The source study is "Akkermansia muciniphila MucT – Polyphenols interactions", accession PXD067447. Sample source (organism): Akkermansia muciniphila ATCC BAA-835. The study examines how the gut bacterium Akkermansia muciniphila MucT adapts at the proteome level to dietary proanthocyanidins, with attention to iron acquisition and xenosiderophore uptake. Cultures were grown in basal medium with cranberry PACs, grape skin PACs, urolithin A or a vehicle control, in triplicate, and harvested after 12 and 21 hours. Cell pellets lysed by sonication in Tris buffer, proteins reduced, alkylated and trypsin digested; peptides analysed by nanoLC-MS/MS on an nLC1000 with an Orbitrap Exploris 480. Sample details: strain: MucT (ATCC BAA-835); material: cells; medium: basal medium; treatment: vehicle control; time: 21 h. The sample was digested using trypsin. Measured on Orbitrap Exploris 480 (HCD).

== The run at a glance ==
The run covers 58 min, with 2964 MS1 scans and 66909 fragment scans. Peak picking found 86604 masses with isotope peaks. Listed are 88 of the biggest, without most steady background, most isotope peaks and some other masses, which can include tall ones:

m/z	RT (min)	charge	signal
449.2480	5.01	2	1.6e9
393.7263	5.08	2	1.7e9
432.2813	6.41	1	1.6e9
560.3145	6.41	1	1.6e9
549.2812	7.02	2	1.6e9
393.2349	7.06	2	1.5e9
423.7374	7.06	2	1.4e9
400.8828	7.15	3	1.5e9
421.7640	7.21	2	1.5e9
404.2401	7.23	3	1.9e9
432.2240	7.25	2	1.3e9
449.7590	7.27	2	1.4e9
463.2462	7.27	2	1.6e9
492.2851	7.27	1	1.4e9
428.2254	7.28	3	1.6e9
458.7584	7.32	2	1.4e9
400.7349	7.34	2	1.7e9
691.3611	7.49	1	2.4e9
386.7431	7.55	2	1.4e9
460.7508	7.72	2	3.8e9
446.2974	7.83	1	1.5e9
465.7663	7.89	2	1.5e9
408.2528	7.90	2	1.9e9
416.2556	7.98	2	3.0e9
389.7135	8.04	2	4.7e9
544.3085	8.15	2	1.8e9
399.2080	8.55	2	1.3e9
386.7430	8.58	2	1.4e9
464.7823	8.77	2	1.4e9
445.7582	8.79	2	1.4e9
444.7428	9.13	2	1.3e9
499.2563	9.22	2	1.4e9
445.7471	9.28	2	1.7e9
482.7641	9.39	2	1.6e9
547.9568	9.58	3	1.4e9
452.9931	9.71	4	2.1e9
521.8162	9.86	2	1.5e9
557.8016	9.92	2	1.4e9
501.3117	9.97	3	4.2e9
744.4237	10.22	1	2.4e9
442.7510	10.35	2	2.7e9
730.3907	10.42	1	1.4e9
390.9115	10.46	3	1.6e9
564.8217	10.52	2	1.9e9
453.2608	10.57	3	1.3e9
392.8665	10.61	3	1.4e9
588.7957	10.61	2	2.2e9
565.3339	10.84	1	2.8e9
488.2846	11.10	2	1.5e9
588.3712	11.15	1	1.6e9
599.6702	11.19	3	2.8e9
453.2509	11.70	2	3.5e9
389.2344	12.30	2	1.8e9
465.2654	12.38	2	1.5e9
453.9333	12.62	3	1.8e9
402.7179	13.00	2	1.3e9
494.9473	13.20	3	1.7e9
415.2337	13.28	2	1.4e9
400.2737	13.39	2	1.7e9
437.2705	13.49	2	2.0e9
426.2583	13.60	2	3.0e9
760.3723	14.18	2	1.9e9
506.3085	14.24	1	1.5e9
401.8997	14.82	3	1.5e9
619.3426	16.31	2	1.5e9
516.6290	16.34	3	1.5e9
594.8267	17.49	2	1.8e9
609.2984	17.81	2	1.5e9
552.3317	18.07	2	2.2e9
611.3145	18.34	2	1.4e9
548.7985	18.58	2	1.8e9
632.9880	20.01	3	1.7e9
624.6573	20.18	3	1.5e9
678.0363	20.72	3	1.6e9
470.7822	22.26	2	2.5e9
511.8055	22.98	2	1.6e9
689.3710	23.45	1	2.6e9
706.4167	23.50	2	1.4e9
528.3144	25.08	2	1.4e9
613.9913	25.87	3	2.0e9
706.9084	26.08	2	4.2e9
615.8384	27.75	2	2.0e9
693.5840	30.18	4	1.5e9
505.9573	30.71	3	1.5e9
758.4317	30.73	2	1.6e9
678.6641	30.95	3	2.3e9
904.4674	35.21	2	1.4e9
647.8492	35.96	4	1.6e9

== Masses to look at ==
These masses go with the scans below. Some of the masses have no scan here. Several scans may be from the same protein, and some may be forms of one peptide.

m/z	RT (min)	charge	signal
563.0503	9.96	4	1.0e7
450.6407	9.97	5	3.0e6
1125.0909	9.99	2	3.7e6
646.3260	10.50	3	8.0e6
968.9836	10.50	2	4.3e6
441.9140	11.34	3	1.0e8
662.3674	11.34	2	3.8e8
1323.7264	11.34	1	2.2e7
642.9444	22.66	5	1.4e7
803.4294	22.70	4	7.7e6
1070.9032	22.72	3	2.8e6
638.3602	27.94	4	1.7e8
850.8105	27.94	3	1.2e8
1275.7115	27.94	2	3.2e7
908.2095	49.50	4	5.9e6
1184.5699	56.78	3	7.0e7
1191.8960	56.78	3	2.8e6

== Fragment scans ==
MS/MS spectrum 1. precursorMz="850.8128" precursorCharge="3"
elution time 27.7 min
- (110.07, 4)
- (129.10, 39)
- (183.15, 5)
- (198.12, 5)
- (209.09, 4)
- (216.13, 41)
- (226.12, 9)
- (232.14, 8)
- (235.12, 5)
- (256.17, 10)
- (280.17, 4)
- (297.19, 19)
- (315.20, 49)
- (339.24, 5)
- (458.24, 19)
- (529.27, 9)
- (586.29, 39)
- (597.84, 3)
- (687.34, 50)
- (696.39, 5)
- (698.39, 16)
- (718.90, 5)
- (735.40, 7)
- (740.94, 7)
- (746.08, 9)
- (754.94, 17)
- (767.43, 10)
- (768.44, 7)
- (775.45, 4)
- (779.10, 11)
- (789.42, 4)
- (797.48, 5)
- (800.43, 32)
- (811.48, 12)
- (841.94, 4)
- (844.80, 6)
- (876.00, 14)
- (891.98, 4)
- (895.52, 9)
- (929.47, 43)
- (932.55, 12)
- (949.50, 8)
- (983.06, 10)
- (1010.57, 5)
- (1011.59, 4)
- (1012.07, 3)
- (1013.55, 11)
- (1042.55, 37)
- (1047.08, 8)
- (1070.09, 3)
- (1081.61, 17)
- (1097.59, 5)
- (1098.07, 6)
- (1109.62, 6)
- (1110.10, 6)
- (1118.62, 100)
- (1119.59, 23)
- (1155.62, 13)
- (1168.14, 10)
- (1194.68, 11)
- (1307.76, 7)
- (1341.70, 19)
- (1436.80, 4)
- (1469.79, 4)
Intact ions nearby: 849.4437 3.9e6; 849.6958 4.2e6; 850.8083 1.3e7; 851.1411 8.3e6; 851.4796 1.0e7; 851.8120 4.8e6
Peak annotations: 198.12 -> b2-H2O; 216.13 -> b2; 226.12 -> int GAP; 232.14 -> y2; 297.19 -> b3-H2O; 315.20 -> b3; 339.24 -> int PLK; 458.24 -> y4; 529.27 -> y5; 586.29 -> y6; 687.34 -> y7; 696.39 -> int PLKDEL; 698.39 -> b13^2+; 735.40 -> y14^2+; 746.08 -> y21^3+; 754.94 -> b14^2+; 779.10 -> y22^3+; 800.43 -> y8; 811.48 -> b15^2+; 844.80 -> parent-H2O^3+; 876.00 -> b16^2+; 891.98 -> y17^2+; 929.47 -> y9; 932.55 -> b17^2+; 949.50 -> y18^2+; 983.06 -> b18^2+; 1010.57 -> b9; 1013.55 -> y19^2+; 1042.55 -> y10; 1070.09 -> y20^2+; 1081.61 -> b10; 1109.62 -> y21-H2O^2+; 1110.10 -> y21-NH3^2+; 1118.62 -> y21^2+; 1155.62 -> y11; 1168.14 -> y22^2+; 1341.70 -> y13; 1469.79 -> y14
Assignment: SKVPLKDELAKGEIIELTGAPEGR (99%)

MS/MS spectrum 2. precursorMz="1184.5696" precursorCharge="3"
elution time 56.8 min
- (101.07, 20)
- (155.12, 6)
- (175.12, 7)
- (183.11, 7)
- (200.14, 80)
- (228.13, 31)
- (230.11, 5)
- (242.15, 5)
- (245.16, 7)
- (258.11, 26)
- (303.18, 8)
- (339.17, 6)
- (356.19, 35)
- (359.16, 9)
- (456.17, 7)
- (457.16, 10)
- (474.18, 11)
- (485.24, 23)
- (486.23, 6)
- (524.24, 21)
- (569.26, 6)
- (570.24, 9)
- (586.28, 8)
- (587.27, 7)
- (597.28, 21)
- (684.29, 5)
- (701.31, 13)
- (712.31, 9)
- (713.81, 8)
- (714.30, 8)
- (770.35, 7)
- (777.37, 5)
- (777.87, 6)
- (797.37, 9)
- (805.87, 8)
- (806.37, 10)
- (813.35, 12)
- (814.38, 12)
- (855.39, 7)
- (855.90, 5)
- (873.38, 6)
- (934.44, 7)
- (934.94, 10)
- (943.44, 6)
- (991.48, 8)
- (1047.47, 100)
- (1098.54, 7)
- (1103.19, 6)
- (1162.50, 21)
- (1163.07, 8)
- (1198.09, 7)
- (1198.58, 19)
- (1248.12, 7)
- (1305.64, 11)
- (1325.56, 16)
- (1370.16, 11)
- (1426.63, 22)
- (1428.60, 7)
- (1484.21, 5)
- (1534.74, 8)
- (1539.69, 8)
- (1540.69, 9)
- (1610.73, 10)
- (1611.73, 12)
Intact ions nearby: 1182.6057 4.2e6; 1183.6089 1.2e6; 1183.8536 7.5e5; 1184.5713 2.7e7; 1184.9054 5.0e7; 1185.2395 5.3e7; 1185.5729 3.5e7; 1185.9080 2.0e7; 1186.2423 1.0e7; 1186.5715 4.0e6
Peak annotations: 101.07 -> Imm-Q; 175.12 -> y1; 200.14 -> a2; 228.13 -> b2; 230.11 -> int QE-CO; 242.15 -> int IQ; 258.11 -> int QE; 303.18 -> y3; 339.17 -> b3-NH3; 356.19 -> b3; 359.16 -> int QET; 474.18 -> int QETD; 485.24 -> b4; 524.24 -> y9^2+; 569.26 -> b5-NH3; 586.28 -> b5; 597.28 -> y5; 684.29 -> b6-NH3; 701.31 -> b6; 712.31 -> y6; 713.81 -> y12^2+; 770.35 -> y13^2+; 797.37 -> b7-NH3; 805.87 -> y14^2+; 806.37 -> y14^2+ isotope; 813.35 -> y7; 934.44 -> y17^2+; 934.94 -> y17^2+ isotope; 943.44 -> b8; 1047.47 -> y9; 1162.50 -> y10; 1198.09 -> y22^2+; 1325.56 -> y11; 1539.69 -> y13; 1540.69 -> y13 isotope; 1610.73 -> y14; 1611.73 -> y14 isotope
Assignment: NIQETDLEDVAETLLSAVALTYDPHTDYMGAR (99%)

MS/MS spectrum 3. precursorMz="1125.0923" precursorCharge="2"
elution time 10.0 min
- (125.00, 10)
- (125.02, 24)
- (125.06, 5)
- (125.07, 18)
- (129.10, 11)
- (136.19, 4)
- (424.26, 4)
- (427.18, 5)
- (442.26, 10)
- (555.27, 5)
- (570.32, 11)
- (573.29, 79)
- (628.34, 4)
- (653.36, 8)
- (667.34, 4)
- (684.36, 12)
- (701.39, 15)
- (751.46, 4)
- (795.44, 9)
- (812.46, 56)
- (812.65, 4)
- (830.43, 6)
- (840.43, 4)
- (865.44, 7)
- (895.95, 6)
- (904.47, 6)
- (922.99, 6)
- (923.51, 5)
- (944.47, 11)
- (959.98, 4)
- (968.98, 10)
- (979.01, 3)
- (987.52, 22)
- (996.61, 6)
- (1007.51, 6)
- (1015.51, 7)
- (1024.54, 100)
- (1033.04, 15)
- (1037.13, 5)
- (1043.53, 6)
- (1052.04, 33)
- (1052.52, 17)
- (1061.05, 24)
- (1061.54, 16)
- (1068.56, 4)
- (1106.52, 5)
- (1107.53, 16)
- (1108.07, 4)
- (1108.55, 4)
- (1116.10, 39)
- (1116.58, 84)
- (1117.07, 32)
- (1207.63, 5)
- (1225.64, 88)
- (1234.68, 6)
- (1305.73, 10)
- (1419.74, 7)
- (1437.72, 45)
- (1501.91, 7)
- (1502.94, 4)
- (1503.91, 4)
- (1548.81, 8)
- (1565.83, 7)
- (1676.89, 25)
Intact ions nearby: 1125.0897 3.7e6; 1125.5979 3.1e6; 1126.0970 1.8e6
Peak annotations: 129.10 -> y1-H2O; 424.26 -> b4-H2O; 427.18 -> int PAEE; 442.26 -> b4; 555.27 -> y5-H2O; 570.32 -> b5; 573.29 -> y5; 653.36 -> b12^2+; 667.34 -> b6-NH3; 684.36 -> b6; 701.39 -> y6; 795.44 -> b7-NH3; 812.46 -> b7; 830.43 -> y7; 840.43 -> y15^2+; 895.95 -> y16-NH3^2+; 904.47 -> y16^2+; 922.99 -> b17^2+; 944.47 -> y8; 959.98 -> y17-H2O^2+; 968.98 -> y17^2+; 979.01 -> b18-NH3^2+; 987.52 -> b18^2+; 1007.51 -> b9-NH3; 1015.51 -> y9; 1024.54 -> b9; 1033.04 -> y18^2+; 1043.53 -> b19-NH3^2+; 1052.04 -> b19^2+; 1068.56 -> y19^2+; 1116.10 -> parent-H2O^2+; 1116.58 -> parent-NH3^2+; 1207.63 -> y11-H2O; 1225.64 -> y11; 1234.68 -> b11; 1305.73 -> b12; 1419.74 -> b13; 1437.72 -> y13; 1548.81 -> b14; 1565.83 -> y14; 1676.89 -> b15
Assignment: LAKEQNKPDPLANEKPAEEK (99%)

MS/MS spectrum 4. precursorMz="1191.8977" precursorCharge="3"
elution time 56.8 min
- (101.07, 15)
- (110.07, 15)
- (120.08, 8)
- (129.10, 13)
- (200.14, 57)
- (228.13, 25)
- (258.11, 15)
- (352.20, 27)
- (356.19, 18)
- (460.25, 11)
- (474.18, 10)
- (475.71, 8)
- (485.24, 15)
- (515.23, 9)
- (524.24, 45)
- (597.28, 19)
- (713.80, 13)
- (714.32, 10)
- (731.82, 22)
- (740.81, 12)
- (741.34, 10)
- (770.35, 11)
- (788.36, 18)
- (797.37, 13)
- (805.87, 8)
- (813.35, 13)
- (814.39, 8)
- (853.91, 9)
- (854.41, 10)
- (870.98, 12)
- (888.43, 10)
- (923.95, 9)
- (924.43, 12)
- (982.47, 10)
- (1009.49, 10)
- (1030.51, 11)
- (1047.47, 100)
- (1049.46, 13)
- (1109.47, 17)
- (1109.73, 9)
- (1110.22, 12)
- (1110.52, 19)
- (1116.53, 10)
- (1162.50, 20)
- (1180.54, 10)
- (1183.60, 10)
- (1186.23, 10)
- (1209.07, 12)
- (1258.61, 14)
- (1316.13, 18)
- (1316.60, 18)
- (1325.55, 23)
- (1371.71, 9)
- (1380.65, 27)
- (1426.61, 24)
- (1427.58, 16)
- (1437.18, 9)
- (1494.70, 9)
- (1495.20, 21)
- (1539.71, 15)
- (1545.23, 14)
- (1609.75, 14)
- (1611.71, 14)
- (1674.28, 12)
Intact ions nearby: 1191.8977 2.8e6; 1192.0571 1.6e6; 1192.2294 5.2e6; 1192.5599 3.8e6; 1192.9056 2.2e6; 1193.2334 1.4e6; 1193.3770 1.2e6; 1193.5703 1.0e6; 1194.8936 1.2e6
Against scan 2, this peptide measures about 21.98 Da heavier. The peaks in common include scan 2's y9, y9^2+, y10, y11, y12^2+, y13, y13^2+ and y14^2+. Shifted by that mass, divided by the ion's charge: that scan's y22^2+ to 1209.07.
Peak annotations: 101.07 -> Imm-Q; 110.07 -> Imm-H; 200.14 -> a2; 228.13 -> b2; 258.11 -> int QE; 356.19 -> b3; 474.18 -> int QETD; 475.71 -> y8^2+; 485.24 -> b4; 515.23 -> y9-H2O^2+; 524.24 -> y9^2+; 597.28 -> y5; 713.80 -> y12^2+; 770.35 -> y13^2+; 797.37 -> b7-NH3; 805.87 -> y14^2+; 813.35 -> y7; 814.39 -> b7; 982.47 -> y18-NH3^2+; 1047.47 -> y9; 1162.50 -> y10; 1186.23 -> parent-NH3^3+; 1209.07 -> y22^2+; 1258.61 -> y23^2+; 1316.13 -> y24^2+; 1325.55 -> y11; 1380.65 -> y25^2+; 1426.61 -> y12; 1437.18 -> y26^2+; 1494.70 -> y27^2+; 1495.20 -> y27^2+ isotope; 1539.71 -> y13; 1545.23 -> y28^2+; 1609.75 -> y29^2+
Assignment: NIQETDLEDVAETLLSAVALTYDPHTDYMGAR and a sodium ion in place of a proton (+21.982 Da), position not fixed by the fragments (90%)

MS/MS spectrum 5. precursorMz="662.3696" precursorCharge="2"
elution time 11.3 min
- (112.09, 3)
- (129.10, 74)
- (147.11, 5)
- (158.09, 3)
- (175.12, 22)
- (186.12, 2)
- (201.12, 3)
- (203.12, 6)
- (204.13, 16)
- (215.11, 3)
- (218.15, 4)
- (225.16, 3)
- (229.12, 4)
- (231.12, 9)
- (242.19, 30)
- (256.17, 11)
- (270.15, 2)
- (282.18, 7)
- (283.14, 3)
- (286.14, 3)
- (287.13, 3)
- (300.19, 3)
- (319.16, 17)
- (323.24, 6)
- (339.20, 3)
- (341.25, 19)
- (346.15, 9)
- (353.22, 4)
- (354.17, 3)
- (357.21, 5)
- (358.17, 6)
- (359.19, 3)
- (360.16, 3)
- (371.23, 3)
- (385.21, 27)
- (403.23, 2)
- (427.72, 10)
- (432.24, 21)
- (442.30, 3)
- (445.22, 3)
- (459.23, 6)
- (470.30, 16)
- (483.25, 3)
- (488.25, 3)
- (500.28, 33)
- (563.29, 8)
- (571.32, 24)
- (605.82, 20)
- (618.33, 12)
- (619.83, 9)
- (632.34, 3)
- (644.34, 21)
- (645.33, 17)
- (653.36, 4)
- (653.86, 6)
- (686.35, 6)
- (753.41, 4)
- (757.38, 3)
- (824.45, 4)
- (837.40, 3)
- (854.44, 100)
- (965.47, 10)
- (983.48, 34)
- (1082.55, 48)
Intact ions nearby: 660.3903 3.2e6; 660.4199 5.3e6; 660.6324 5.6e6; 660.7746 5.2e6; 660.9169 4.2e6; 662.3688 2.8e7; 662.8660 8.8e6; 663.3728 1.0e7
Peak annotations: 129.10 -> y1-H2O; 147.11 -> y1; 201.12 -> y2-NH3; 218.15 -> y2; 225.16 -> b2-NH3; 229.12 -> int VE; 242.19 -> b2; 283.14 -> int PGQ; 323.24 -> b3-H2O; 339.20 -> int KVE-H2O; 341.25 -> b3; 354.17 -> int APGQ; 357.21 -> int KVE; 403.23 -> y4; 427.72 -> y9^2+; 442.30 -> a4; 470.30 -> b4; 483.25 -> y5-NH3; 500.28 -> y5; 571.32 -> y6; 605.82 -> y12^2+; 653.36 -> parent-H2O^2+; 653.86 -> parent-H2O^2+ isotope; 686.35 -> y7; 753.41 -> b7; 757.38 -> y8; 824.45 -> b8; 837.40 -> y9-NH3; 854.44 -> y9; 965.47 -> y10-H2O; 983.48 -> y10; 1082.55 -> y11
Assignment: LKVEPADAPGQAK (99%)

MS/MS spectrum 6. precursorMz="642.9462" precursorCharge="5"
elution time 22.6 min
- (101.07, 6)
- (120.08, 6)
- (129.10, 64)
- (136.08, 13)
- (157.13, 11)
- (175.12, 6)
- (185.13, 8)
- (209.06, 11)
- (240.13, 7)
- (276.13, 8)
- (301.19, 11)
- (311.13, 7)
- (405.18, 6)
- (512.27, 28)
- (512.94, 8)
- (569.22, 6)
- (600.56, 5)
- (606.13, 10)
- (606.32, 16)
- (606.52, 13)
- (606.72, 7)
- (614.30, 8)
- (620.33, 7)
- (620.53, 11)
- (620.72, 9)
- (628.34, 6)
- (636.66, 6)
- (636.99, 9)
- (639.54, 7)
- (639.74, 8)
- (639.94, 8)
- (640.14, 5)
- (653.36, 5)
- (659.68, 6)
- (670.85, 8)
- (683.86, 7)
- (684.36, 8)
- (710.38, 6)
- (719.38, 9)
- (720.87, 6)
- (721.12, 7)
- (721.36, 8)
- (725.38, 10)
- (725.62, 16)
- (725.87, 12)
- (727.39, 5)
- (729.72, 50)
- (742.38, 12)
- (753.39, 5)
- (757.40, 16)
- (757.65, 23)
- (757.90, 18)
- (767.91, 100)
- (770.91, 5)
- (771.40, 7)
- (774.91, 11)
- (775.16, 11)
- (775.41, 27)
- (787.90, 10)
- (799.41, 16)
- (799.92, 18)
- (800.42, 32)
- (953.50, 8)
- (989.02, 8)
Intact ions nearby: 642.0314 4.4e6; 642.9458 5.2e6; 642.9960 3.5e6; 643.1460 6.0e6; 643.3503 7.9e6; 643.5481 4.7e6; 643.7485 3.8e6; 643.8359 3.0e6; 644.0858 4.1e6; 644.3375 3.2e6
Peak annotations: 101.07 -> Imm-Q; 136.08 -> Imm-Y; 157.13 -> a2; 175.12 -> y1; 185.13 -> b2; 512.27 -> y12^3+; 606.13 -> y25^5+; 606.32 -> y25^5+ isotope; 606.52 -> y25^5+ 2nd isotope; 606.72 -> y25^5+ 3rd isotope; 620.33 -> y26^5+; 620.53 -> y26^5+ isotope; 620.72 -> y26^5+ 2nd isotope; 639.54 -> parent-NH3^5+; 639.74 -> parent-NH3^5+ isotope; 639.94 -> parent-NH3^5+ 2nd isotope; 640.14 -> parent-NH3^5+ 3rd isotope; 653.36 -> b12^2+; 659.68 -> y16^3+; 683.86 -> y10^2+; 684.36 -> b6; 710.38 -> b13^2+; 719.38 -> y11^2+; 729.72 -> y18^3+; 767.91 -> y12^2+; 774.91 -> b14^2+; 800.42 -> y20^3+; 953.50 -> y15^2+; 989.02 -> y16^2+
Assignment: LAKEQNKPDPLANEKPAEEKLLMRYER (90%)

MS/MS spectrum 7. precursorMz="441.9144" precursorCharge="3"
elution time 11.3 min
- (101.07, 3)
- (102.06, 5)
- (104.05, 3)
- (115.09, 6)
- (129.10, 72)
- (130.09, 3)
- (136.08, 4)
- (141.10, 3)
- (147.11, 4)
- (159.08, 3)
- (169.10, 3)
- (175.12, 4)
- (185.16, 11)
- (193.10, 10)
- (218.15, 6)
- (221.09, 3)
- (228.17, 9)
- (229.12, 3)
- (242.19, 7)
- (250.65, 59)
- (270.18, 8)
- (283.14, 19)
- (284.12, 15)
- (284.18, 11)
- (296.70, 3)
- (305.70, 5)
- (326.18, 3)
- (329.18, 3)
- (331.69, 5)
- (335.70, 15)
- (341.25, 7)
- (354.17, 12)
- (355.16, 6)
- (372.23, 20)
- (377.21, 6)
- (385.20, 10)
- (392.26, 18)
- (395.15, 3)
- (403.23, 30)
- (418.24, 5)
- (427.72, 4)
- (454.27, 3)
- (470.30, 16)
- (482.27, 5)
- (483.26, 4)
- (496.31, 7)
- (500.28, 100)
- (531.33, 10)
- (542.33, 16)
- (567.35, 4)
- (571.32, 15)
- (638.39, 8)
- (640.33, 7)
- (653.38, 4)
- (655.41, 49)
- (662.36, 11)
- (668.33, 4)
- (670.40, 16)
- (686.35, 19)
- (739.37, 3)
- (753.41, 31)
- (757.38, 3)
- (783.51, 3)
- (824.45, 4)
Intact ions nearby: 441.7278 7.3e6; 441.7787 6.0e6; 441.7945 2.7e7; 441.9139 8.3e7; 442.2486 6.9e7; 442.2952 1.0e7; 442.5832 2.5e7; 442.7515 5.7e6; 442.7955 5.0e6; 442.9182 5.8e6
Same neutral mass as scan 5, at another charge and at about the same time. Recurring here: that scan's y1, y2, y4, y5, y6, y7, y8 and y9^2+.
Peak annotations: 101.07 -> Imm-Q; 102.06 -> Imm-E; 129.10 -> y1-H2O; 130.09 -> y1-NH3; 141.10 -> int PA-CO; 147.11 -> y1; 169.10 -> int PA; 218.15 -> y2; 228.17 -> int KV; 229.12 -> int VE; 242.19 -> b2; 250.65 -> y5^2+; 283.14 -> int PGQ; 284.12 -> int PAD; 284.18 -> b5^2+; 329.18 -> y3-NH3; 341.25 -> b3; 354.17 -> int APGQ; 355.16 -> int PADA; 377.21 -> b7^2+; 403.23 -> y4; 427.72 -> y9^2+; 454.27 -> int KVEP; 470.30 -> b4; 483.26 -> y5-NH3; 500.28 -> y5; 567.35 -> b5; 571.32 -> y6; 638.39 -> b6; 662.36 -> parent^2+; 668.33 -> y7-H2O; 686.35 -> y7; 739.37 -> y8-H2O; 753.41 -> b7; 757.38 -> y8; 824.45 -> b8
Assignment: LKVEPADAPGQAK (99%)

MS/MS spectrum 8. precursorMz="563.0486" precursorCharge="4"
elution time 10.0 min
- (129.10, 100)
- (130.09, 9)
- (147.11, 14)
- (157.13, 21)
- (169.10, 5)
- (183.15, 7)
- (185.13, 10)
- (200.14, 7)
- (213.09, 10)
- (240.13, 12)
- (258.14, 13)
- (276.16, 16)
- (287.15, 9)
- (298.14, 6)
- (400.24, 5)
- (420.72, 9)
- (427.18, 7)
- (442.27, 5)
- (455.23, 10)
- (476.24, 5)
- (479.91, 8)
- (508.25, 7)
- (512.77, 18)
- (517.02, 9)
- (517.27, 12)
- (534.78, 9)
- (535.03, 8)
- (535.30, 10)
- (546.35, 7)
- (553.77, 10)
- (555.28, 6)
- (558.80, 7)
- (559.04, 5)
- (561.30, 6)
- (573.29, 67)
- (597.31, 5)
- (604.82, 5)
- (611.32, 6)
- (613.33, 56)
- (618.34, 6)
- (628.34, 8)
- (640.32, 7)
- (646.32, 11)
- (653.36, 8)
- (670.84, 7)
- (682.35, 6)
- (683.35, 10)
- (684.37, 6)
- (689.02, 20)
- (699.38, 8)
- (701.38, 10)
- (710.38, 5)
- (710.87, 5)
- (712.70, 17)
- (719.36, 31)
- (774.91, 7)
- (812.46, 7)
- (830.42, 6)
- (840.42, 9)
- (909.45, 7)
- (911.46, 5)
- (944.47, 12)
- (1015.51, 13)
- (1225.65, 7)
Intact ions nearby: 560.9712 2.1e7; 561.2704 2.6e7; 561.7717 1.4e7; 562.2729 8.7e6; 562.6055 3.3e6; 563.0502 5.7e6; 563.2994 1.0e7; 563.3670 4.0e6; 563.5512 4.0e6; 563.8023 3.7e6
The same neutral mass as scan 3, at another charge and at about the same time. The peaks in common include scan 3's b7, b12^2+, y5, y6, y7, y8, y9 and y11.
Peak annotations: 129.10 -> y1-H2O; 130.09 -> y1-NH3; 147.11 -> y1; 157.13 -> a2; 169.10 -> int PA; 185.13 -> b2; 200.14 -> int AK; 213.09 -> int PD; 258.14 -> y2-H2O; 276.16 -> y2; 287.15 -> y5^2+; 298.14 -> int PAE; 427.18 -> int PAEE; 442.27 -> b4; 455.23 -> int NKPD; 476.24 -> y4; 479.91 -> y13^3+; 508.25 -> y9^2+; 512.77 -> b9^2+; 517.02 -> y18^4+; 517.27 -> y18^4+ isotope; 534.78 -> y19^4+; 535.03 -> y19^4+ isotope; 555.28 -> y5-H2O; 558.80 -> parent-NH3^4+; 559.04 -> parent-NH3^4+ isotope; 561.30 -> b10^2+; 573.29 -> y5; 604.82 -> y11-NH3^2+; 613.33 -> y11^2+; 646.32 -> y17^3+; 653.36 -> b12^2+; 670.84 -> y12^2+; 684.37 -> b6; 689.02 -> y18^3+; 701.38 -> y6; 710.38 -> b13^2+; 712.70 -> y19^3+; 719.36 -> y13^2+; 774.91 -> b14^2+; 812.46 -> b7; 830.42 -> y7; 944.47 -> y8; 1015.51 -> y9; 1225.65 -> y11
Assignment: LAKEQNKPDPLANEKPAEEK (99%)

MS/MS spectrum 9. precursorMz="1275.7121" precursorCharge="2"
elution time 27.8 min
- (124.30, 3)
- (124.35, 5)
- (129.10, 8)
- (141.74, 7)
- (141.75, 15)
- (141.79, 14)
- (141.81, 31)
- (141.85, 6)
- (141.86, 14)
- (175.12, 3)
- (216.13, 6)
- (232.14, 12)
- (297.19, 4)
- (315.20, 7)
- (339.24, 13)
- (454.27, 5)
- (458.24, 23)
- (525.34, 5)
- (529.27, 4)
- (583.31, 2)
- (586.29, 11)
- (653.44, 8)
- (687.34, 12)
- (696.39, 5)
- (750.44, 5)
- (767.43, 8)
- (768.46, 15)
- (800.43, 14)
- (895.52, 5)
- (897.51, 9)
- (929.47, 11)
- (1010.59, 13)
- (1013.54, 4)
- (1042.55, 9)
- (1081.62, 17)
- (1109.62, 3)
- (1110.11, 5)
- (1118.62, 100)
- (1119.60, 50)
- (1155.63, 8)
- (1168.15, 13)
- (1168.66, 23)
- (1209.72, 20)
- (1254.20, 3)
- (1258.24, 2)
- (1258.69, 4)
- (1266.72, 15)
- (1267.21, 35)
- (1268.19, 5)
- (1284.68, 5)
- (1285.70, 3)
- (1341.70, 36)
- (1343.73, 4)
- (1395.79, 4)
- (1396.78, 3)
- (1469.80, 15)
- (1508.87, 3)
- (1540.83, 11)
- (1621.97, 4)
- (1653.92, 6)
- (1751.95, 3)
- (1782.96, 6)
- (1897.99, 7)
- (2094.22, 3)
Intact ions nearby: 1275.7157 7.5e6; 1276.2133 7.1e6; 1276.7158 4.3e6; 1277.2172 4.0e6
The same neutral mass as scan 1, at another charge and at about the same time. Recurring here: that scan's y9, y10, y11, y13, y14, y19^2+, y21^2+ and y22^2+.
Peak annotations: 175.12 -> y1; 216.13 -> b2; 232.14 -> y2; 297.19 -> b3-H2O; 315.20 -> b3; 339.24 -> int PLK; 454.27 -> int PLKD; 458.24 -> y4; 525.34 -> b5; 529.27 -> y5; 583.31 -> int PLKDE; 586.29 -> y6; 653.44 -> b6; 687.34 -> y7; 696.39 -> int PLKDEL; 750.44 -> b7-H2O; 768.46 -> b7; 800.43 -> y8; 897.51 -> b8; 929.47 -> y9; 1010.59 -> b9; 1013.54 -> y19^2+; 1042.55 -> y10; 1081.62 -> b10; 1118.62 -> y21^2+; 1155.63 -> y11; 1168.15 -> y22^2+; 1168.66 -> y22^2+ isotope; 1209.72 -> b11; 1284.68 -> y12; 1341.70 -> y13; 1395.79 -> b13; 1469.80 -> y14; 1508.87 -> b14; 1540.83 -> y15; 1653.92 -> y16; 1782.96 -> y17; 1897.99 -> y18
Assignment: SKVPLKDELAKGEIIELTGAPEGR (99%)

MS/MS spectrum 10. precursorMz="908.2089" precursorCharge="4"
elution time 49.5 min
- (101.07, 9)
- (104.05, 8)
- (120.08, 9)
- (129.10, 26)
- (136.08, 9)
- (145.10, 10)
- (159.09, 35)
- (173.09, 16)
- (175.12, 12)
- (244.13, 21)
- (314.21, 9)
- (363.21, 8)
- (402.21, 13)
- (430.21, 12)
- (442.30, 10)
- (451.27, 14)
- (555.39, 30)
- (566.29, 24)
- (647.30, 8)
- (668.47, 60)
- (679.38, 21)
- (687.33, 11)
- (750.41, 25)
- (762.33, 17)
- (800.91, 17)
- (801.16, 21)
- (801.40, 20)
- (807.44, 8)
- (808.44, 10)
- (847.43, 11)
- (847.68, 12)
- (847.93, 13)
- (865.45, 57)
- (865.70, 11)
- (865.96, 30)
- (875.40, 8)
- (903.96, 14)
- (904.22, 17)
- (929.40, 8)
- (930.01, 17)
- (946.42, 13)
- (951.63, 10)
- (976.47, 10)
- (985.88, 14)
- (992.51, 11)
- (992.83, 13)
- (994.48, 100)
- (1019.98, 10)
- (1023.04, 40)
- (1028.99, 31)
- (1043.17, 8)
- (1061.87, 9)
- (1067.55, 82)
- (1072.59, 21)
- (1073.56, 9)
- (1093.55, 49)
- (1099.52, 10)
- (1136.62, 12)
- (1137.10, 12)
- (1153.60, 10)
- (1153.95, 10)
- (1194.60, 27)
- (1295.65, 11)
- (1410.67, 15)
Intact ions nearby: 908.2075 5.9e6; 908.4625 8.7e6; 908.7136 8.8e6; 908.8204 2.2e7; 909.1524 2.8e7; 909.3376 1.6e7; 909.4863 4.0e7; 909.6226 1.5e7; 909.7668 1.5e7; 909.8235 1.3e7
Peak annotations: 101.07 -> Imm-Q; 104.05 -> Imm-M; 145.10 -> a2; 159.09 -> Imm-W; 173.09 -> b2; 175.12 -> y1; 244.13 -> b3; 314.21 -> int LLS; 402.21 -> a4; 430.21 -> b4; 808.44 -> y13^2+; 847.43 -> y27^4+; 847.68 -> y27^4+ isotope; 847.93 -> y27^4+ 2nd isotope; 865.96 -> y14^2+; 903.96 -> parent-NH3^4+; 904.22 -> parent-NH3^4+ isotope; 930.01 -> y15^2+; 992.51 -> y24^3+; 1023.04 -> y16^2+; 1067.55 -> y26^3+; 1072.59 -> y17^2+; 1099.52 -> b10; 1136.62 -> y18^2+
Assignment: TAAWPKDEAEMQQVWKDMVEEQLLSEILRR (90%)
Probably mixed in: LKSIIIPSVSFEDTTVEDAIDYLR, charge 3, m/z 908.82; its peaks: 442.30 -> b4; 451.27 -> y3; 555.39 -> b5; 566.29 -> y4; 668.47 -> b6; 679.38 -> y5; 750.41 -> y6; 865.45 -> y7; 994.48 -> y8; 1093.55 -> y9; 1194.60 -> y10; 1295.65 -> y11

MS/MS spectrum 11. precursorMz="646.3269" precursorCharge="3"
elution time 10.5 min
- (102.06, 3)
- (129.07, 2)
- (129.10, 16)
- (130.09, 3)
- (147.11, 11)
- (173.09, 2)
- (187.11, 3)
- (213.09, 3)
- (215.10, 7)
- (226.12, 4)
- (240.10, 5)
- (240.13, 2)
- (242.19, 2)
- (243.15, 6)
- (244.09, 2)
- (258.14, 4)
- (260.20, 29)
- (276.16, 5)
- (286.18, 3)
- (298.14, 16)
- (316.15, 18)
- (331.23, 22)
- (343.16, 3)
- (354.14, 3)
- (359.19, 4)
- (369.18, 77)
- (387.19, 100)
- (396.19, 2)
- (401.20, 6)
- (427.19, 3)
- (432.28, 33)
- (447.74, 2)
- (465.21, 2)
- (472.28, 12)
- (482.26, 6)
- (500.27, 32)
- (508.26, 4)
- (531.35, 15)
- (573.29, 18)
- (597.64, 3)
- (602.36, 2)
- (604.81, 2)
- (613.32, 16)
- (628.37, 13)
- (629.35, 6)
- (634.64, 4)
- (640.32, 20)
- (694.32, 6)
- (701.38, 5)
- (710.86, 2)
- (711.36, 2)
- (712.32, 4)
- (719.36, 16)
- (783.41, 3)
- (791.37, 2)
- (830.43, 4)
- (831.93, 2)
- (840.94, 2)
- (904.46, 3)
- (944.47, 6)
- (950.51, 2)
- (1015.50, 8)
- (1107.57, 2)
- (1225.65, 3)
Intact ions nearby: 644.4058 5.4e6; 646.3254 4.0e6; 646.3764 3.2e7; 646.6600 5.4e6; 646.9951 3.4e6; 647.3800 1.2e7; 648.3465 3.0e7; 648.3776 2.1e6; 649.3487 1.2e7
Compared with scan 8, the neutral mass is about 312.21 Da lighter. Shared peaks include scan 8's y6, y7, y8, y9, y9^2+, y11, y11^2+ and y13^2+.
Peak annotations: 102.06 -> a1; 129.10 -> y1-H2O; 130.09 -> y1-NH3; 147.11 -> y1; 213.09 -> int PD; 240.10 -> b2-H2O; 243.15 -> int NK; 244.09 -> int NE; 258.14 -> y2-H2O; 276.16 -> y2; 298.14 -> int PAE; 354.14 -> b3-H2O; 387.19 -> y3-H2O; 396.19 -> b7-H2O^2+; 508.26 -> y9^2+; 573.29 -> y5; 604.81 -> y11-NH3^2+; 613.32 -> y11^2+; 640.32 -> parent-H2O^3+; 694.32 -> b6-H2O; 701.38 -> y6; 710.86 -> y13-NH3^2+; 711.36 -> y13-NH3^2+ isotope; 712.32 -> b6; 719.36 -> y13^2+; 783.41 -> y14^2+; 791.37 -> b7-H2O; 830.43 -> y7; 831.93 -> y15-NH3^2+; 904.46 -> y16^2+; 944.47 -> y8; 1015.50 -> y9; 1225.65 -> y11
Assignment: EQNKPDPLANEKPAEEK (99%)

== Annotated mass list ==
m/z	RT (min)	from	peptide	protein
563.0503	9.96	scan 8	LAKEQNKPDPLANEKPAEEK	Carboxyl-terminal protease (B2UM07)
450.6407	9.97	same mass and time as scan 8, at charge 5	LAKEQNKPDPLANEKPAEEK	Carboxyl-terminal protease (B2UM07)
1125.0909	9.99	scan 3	LAKEQNKPDPLANEKPAEEK	Carboxyl-terminal protease (B2UM07)
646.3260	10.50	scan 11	EQNKPDPLANEKPAEEK	Carboxyl-terminal protease (B2UM07)
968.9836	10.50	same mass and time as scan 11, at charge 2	EQNKPDPLANEKPAEEK	Carboxyl-terminal protease (B2UM07)
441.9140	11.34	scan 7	LKVEPADAPGQAK	Carboxyl-terminal protease (B2UM07)
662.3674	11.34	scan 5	LKVEPADAPGQAK	Carboxyl-terminal protease (B2UM07)
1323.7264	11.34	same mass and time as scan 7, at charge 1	LKVEPADAPGQAK	Carboxyl-terminal protease (B2UM07)
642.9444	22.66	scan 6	LAKEQNKPDPLANEKPAEEKLLMRYER	Carboxyl-terminal protease (B2UM07)
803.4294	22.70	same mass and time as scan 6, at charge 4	LAKEQNKPDPLANEKPAEEKLLMRYER	Carboxyl-terminal protease (B2UM07)
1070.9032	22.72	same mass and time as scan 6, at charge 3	LAKEQNKPDPLANEKPAEEKLLMRYER	Carboxyl-terminal protease (B2UM07)
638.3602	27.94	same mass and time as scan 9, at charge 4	SKVPLKDELAKGEIIELTGAPEGR	Carboxyl-terminal protease (B2UM07)
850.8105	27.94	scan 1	SKVPLKDELAKGEIIELTGAPEGR	Carboxyl-terminal protease (B2UM07)
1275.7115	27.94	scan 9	SKVPLKDELAKGEIIELTGAPEGR	Carboxyl-terminal protease (B2UM07)
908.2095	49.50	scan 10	TAAWPKDEAEMQQVWKDMVEEQLLSEILRR	Carboxyl-terminal protease (B2UM07)
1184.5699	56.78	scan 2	NIQETDLEDVAETLLSAVALTYDPHTDYMGAR	Carboxyl-terminal protease (B2UM07)
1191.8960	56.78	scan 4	NIQETDLEDVAETLLSAVALTYDPHTDYMGAR with a sodium ion in place of a proton (+21.982 Da); the site is not settled	Carboxyl-terminal protease (B2UM07)

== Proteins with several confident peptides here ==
- Scans 1, 2, 3, 4, 5, 6, 7, 8, 9, 10 and 11: 7 peptides of Carboxyl-terminal protease (Amuc_1631, B2UM07). These scans cover residues 156-185, 191-217, 221-252, 339-351 and 358-381 of its 748 residues.